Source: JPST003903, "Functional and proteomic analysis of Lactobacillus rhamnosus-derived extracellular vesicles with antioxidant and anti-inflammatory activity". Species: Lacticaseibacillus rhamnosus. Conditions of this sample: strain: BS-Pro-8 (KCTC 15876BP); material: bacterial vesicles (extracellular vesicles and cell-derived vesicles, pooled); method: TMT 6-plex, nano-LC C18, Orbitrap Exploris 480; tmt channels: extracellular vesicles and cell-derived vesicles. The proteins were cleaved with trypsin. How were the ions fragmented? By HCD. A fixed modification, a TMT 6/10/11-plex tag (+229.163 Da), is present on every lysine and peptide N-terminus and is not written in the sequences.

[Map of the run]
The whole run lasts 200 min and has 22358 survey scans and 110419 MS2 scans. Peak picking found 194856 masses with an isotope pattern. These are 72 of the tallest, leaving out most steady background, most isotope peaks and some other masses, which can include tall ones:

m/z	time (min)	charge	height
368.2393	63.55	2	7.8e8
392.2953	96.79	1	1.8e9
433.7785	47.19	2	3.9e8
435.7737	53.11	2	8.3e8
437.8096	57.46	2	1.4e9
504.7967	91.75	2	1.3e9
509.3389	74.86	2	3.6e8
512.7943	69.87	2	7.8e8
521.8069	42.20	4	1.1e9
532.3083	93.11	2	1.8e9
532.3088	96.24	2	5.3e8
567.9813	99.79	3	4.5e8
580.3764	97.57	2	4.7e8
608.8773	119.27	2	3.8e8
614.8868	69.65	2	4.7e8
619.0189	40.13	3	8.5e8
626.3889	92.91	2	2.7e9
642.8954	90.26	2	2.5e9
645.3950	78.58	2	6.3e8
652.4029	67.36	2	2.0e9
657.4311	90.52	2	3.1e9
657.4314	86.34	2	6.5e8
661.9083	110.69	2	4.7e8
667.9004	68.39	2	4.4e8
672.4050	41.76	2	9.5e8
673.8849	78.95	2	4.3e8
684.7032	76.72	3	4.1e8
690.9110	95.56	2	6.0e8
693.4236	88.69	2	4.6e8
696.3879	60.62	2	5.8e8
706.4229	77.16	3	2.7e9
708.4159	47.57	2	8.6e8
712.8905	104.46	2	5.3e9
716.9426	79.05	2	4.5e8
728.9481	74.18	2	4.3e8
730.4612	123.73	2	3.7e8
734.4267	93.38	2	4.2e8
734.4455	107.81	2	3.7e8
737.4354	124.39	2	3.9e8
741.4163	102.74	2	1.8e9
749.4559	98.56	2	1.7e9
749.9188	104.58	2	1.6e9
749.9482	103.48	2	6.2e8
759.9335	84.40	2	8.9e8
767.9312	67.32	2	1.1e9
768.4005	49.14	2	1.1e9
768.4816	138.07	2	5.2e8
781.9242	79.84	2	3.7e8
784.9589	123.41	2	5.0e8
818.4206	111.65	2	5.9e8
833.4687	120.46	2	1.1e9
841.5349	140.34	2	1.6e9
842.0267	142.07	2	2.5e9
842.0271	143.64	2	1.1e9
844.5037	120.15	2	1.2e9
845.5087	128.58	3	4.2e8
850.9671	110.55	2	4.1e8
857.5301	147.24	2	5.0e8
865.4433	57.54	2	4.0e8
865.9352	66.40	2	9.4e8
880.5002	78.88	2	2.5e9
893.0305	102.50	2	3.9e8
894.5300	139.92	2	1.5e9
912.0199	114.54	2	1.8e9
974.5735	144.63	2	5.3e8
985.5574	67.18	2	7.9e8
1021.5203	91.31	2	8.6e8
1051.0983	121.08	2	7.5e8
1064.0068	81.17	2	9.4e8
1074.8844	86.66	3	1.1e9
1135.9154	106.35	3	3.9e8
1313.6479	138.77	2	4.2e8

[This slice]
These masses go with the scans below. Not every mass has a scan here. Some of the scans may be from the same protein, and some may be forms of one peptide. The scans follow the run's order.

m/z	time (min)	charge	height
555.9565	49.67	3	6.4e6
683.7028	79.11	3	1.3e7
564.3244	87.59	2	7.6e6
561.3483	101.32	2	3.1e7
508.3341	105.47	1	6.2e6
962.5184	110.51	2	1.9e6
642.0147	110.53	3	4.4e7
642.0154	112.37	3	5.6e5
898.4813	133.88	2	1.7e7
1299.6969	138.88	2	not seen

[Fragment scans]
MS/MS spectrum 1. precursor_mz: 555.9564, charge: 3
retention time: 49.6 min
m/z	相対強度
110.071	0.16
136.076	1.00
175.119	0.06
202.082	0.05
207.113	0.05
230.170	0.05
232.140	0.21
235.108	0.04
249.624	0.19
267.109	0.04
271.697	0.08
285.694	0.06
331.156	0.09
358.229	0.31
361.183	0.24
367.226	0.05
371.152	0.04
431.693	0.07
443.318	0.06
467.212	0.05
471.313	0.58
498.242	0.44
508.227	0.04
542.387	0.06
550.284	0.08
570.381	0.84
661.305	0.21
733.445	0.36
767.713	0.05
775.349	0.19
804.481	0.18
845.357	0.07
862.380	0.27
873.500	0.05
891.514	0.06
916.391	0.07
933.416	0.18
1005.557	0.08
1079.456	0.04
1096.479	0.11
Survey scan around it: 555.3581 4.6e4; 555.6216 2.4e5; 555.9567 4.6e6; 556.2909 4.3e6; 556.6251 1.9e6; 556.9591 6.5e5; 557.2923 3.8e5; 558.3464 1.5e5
Rank 1: QLVYASNYHEGR, 99%
Peaks accounted for: 175.119 y1, 232.140 y2, 361.183 y3, 498.242 y4, 249.624 y4++, 661.305 y5, 331.156 y5++, 775.349 y6, 862.380 y7, 431.693 y7++, 933.416 y8, 467.212 y8++, 1096.479 y9, 358.229 b1, 471.313 b2, 570.381 b3, 733.445 b4, 804.481 b5, 891.514 b6, 1005.557 b7, 845.357 y7-NH3, 916.391 y8-NH3, 1079.456 y9-NH3, 873.500 b6-H2O, 443.318 a2, 542.387 a3, 550.284 precursor-NH3+++, 202.082 SN internal, 207.113 YA-CO internal, 235.108 YA internal, 267.109 HE internal, 110.071 H immonium, 136.076 Y immonium, 230.170 cleaved tag

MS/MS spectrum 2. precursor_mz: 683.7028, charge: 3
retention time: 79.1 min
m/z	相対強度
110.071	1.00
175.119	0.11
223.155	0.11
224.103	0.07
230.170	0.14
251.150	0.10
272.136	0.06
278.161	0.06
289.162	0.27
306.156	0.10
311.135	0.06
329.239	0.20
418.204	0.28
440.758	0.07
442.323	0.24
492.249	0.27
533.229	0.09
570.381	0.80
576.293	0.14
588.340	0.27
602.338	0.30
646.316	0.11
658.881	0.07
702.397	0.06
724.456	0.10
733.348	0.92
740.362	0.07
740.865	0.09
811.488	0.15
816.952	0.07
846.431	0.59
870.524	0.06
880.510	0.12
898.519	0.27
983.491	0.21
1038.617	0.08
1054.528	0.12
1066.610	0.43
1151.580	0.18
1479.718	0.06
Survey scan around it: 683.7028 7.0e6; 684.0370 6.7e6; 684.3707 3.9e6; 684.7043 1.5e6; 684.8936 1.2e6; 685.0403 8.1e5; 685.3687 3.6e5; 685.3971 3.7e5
Rank 1: VLQPGSSPAHISIDENR, 99%
Peaks accounted for: 175.119 y1, 289.162 y2, 418.204 y3, 533.229 y4, 646.316 y5, 733.348 y6, 846.431 y7, 983.491 y8, 492.249 y8++, 1054.528 y9, 1151.580 y10, 576.293 y10++, 1479.718 y14, 740.362 y14++, 329.239 b1, 442.323 b2, 570.381 b3, 724.456 b5, 811.488 b6, 898.519 b7, 1066.610 b9, 602.338 b10++, 658.881 b11++, 702.397 b12++, 272.136 y2-NH3, 880.510 b7-H2O, 870.524 a7, 1038.617 a9, 223.155 HI-CO internal, 251.150 HI internal, 306.156 PAH internal, 110.071 H immonium, 230.170 cleaved tag, 740.865 y14++ M+1

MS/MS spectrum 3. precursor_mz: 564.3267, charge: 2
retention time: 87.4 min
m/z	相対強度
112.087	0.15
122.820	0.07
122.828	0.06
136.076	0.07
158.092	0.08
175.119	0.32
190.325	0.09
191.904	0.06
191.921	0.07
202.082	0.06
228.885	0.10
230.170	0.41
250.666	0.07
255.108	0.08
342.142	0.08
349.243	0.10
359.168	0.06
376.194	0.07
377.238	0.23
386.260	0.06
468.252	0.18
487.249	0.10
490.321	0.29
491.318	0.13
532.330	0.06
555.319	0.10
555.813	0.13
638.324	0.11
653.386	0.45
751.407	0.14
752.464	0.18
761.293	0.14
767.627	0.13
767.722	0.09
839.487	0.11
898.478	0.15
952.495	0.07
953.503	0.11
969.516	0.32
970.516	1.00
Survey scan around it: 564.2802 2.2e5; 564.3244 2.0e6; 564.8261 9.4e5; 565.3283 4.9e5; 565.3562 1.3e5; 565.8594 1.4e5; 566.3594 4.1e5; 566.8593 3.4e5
Rank 1: FLYVSNR, 99%
Peaks accounted for: 175.119 y1, 376.194 y3, 638.324 y5, 751.407 y6, 377.238 b1, 490.321 b2, 653.386 b3, 839.487 b5, 158.092 y1-NH3, 359.168 y3-NH3, 349.243 a1, 555.319 precursor-H2O++, 555.813 precursor-NH3++, 112.087 R-NH3 immonium, 136.076 Y immonium, 230.170 cleaved tag

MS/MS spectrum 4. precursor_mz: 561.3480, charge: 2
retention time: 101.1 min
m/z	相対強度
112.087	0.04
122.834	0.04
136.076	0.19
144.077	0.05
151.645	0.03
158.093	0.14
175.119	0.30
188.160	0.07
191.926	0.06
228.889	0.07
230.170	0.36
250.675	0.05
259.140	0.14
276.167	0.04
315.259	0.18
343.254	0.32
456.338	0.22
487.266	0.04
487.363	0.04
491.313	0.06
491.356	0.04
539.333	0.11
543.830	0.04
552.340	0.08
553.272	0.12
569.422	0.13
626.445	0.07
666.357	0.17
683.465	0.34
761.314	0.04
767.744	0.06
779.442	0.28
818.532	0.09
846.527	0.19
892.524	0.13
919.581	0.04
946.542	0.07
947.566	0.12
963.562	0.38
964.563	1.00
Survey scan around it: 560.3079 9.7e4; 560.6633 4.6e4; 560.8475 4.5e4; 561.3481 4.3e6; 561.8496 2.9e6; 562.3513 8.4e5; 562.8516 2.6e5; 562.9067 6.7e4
Rank 1: LLLGGYTR, 99%
Peaks accounted for: 175.119 y1, 276.167 y2, 553.272 y5, 666.357 y6, 779.442 y7, 343.254 b1, 456.338 b2, 569.422 b3, 626.445 b4, 683.465 b5, 846.527 b6, 158.093 y1-NH3, 259.140 y2-NH3, 315.259 a1, 818.532 a6, 552.340 precursor-H2O++, 112.087 R-NH3 immonium, 136.076 Y immonium, 230.170 cleaved tag

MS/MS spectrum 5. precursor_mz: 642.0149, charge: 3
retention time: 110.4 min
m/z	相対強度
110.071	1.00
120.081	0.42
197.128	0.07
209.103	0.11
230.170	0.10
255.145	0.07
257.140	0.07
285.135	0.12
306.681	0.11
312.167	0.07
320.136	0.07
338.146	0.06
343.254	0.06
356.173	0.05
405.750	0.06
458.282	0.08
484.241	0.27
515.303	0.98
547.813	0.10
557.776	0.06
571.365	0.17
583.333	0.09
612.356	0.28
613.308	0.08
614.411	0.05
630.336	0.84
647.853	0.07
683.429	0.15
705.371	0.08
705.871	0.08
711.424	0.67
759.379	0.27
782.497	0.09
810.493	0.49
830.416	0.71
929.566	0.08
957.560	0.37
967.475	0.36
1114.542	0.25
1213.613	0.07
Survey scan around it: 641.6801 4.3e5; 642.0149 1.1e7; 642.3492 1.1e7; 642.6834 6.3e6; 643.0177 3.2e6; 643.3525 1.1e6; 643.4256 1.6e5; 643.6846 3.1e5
Rank 1: LGDPVVFHAEPGFGPR, 99%
Peaks accounted for: 630.336 y6, 759.379 y7, 830.416 y8, 967.475 y9, 484.241 y9++, 1114.542 y10, 557.776 y10++, 1213.613 y11, 705.371 y13++, 343.254 b1, 515.303 b3, 612.356 b4, 711.424 b5, 810.493 b6, 957.560 b7, 547.813 b8++, 583.333 b9++, 647.853 b10++, 255.145 y2-NH3, 312.167 y3-NH3, 613.308 y6-NH3, 683.429 a5, 782.497 a6, 929.566 a7, 197.128 PV internal, 209.103 HA internal, 257.140 FH-CO internal, 285.135 FH internal, 320.136 HAE-H2O internal, 338.146 HAE internal, 356.173 FHA internal, 110.071 H immonium, 120.081 F immonium, 230.170 cleaved tag, 705.871 y13++ M+1

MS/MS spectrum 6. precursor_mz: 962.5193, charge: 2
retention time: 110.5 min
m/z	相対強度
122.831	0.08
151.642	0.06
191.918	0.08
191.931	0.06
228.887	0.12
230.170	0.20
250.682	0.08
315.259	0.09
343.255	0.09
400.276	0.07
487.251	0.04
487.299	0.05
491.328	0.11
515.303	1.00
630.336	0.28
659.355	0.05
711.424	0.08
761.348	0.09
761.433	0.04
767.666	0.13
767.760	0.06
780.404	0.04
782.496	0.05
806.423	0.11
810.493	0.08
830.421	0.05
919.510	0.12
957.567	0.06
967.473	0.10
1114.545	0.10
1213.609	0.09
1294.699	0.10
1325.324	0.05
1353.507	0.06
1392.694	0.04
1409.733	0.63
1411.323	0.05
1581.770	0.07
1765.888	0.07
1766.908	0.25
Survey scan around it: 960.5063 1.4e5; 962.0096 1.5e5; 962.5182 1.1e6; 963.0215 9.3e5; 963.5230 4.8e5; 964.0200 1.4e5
Same neutral mass as scan 5, at another charge and at about the same time. The peaks in common include scan 5's b5, b6, b7, y6, y8, y9, y10 and y11.
Rank 1: LGDPVVFHAEPGFGPR, 99%
Peaks accounted for: 630.336 y6, 830.421 y8, 967.473 y9, 1114.545 y10, 1213.609 y11, 1409.733 y13, 1581.770 y15, 343.255 b1, 400.276 b2, 515.303 b3, 711.424 b5, 810.493 b6, 957.567 b7, 1294.699 b10, 315.259 a1, 782.496 a6, 230.170 cleaved tag

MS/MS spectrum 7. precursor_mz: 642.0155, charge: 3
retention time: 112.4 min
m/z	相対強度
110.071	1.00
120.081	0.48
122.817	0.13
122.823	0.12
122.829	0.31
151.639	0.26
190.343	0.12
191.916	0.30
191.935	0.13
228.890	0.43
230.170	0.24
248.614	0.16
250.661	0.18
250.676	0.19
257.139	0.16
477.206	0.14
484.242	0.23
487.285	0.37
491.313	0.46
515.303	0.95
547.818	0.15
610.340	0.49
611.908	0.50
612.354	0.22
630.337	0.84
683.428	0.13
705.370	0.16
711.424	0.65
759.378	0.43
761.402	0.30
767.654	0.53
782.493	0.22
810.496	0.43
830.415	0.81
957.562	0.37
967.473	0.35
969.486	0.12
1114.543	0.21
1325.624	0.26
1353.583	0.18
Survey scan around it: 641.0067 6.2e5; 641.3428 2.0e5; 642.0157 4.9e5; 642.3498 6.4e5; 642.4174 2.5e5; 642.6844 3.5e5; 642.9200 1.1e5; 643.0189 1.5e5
Same neutral mass as scan 6, at another charge, but 2 min later. Recurring here: that scan's b3, b5, b6, b7, y6, y8, y9 and y10.
Rank 1: LGDPVVFHAEPGFGPR, 99%
Peaks accounted for: 630.337 y6, 759.378 y7, 830.415 y8, 967.473 y9, 484.242 y9++, 1114.543 y10, 705.370 y13++, 515.303 b3, 612.354 b4, 711.424 b5, 810.496 b6, 957.562 b7, 547.818 b8++, 683.428 a5, 782.493 a6, 110.071 H immonium, 120.081 F immonium, 230.170 cleaved tag

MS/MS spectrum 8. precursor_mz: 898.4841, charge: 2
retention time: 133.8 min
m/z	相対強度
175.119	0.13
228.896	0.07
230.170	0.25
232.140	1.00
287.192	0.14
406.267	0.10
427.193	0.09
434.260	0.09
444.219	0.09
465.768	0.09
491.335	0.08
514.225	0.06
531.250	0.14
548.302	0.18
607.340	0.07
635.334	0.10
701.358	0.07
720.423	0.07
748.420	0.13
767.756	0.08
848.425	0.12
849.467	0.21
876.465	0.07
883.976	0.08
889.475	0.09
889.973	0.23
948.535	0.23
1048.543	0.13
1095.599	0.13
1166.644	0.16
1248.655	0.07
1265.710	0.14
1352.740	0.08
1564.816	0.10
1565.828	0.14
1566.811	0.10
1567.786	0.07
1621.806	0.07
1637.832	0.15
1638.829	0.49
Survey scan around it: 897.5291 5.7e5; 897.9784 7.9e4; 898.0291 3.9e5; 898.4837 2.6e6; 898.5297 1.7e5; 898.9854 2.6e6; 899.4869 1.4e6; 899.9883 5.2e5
Rank 1: GFNSLTVFAVSPDGR, 99%
Peaks accounted for: 175.119 y1, 232.140 y2, 444.219 y4, 531.250 y5, 701.358 y7, 848.425 y8, 1048.543 y10, 1248.655 y12, 287.192 b1, 434.260 b2, 548.302 b3, 635.334 b4, 748.420 b5, 849.467 b6, 948.535 b7, 1095.599 b8, 1166.644 b9, 1265.710 b10, 1352.740 b11, 1564.816 b13, 427.193 y4-NH3, 514.225 y5-NH3, 406.267 a2, 607.340 a4, 720.423 a5, 889.475 precursor-H2O++, 889.973 precursor-NH3++, 230.170 cleaved tag, 1565.828 b13 M+1

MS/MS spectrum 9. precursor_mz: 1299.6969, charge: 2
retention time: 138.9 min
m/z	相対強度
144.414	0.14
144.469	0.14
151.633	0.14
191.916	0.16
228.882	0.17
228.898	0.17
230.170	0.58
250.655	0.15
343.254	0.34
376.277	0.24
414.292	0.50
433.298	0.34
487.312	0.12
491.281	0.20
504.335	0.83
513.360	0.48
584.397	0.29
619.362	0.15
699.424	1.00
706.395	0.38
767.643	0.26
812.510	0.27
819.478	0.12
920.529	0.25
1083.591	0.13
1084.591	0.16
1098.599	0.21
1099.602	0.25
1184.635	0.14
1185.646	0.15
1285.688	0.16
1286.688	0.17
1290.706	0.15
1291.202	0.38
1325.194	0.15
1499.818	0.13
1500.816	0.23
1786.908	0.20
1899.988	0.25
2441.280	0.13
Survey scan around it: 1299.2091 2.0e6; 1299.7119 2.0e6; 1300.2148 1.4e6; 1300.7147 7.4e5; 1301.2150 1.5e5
Rank 1: LAVADLGN[Deamidated]DTLTTYTISDAGK, 75%; or LAVADLGNDTLTTYTISDAGK picked at isotope +1, 5%; or other, 20%
Deamidation and a 13C precursor both add about 1 Da.
Fragments explained for the leading candidate: 376.277 y1, 433.298 y2, 504.335 y3, 619.362 y4, 706.395 y5, 819.478 y6, 920.529 y7, 1083.591 y8, 1184.635 y9, 1285.688 y10, 1499.818 y12, 1786.908 y15, 1899.988 y16, 343.254 b1, 414.292 b2, 513.360 b3, 584.397 b4, 699.424 b5, 812.510 b6, 487.312 y3-NH3, 1290.706 precursor-H2O++, 230.170 cleaved tag, 1084.591 y8 M+1, 1185.646 y9 M+1, 1286.688 y10 M+1, 1291.202 precursor-H2O++ M+1

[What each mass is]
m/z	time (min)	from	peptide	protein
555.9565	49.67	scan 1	QLVYASNYHEGR	Lactonase family protein (A0A508YZT1)
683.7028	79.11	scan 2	VLQPGSSPAHISIDENR	Lactonase family protein (A0A508YZT1)
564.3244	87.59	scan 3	FLYVSNR	Lactonase family protein (A0A508YZT1)
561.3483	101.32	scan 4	LLLGGYTR	Lactonase family protein (A0A508YZT1)
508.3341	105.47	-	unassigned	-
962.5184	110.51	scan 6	LGDPVVFHAEPGFGPR	Lactonase family protein (A0A508YZT1)
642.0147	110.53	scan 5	LGDPVVFHAEPGFGPR	Lactonase family protein (A0A508YZT1)
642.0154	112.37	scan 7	LGDPVVFHAEPGFGPR	Lactonase family protein (A0A508YZT1)
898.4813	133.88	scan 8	GFNSLTVFAVSPDGR	Lactonase family protein (A0A508YZT1)
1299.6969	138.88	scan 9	LAVADLGN[Deamidated]DTLTTYTISDAGK (uncertain)	Lactonase family protein (A0A508YZT1)

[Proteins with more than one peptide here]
- Scans 1, 2, 3, 4, 5, 6, 7, 8 and 9: 7 peptides of Lactonase family protein (E6L36_10560, A0A508YZT1). These scans cover residues 5-12, 82-110, 156-192 and 255-276 of its 346 residues.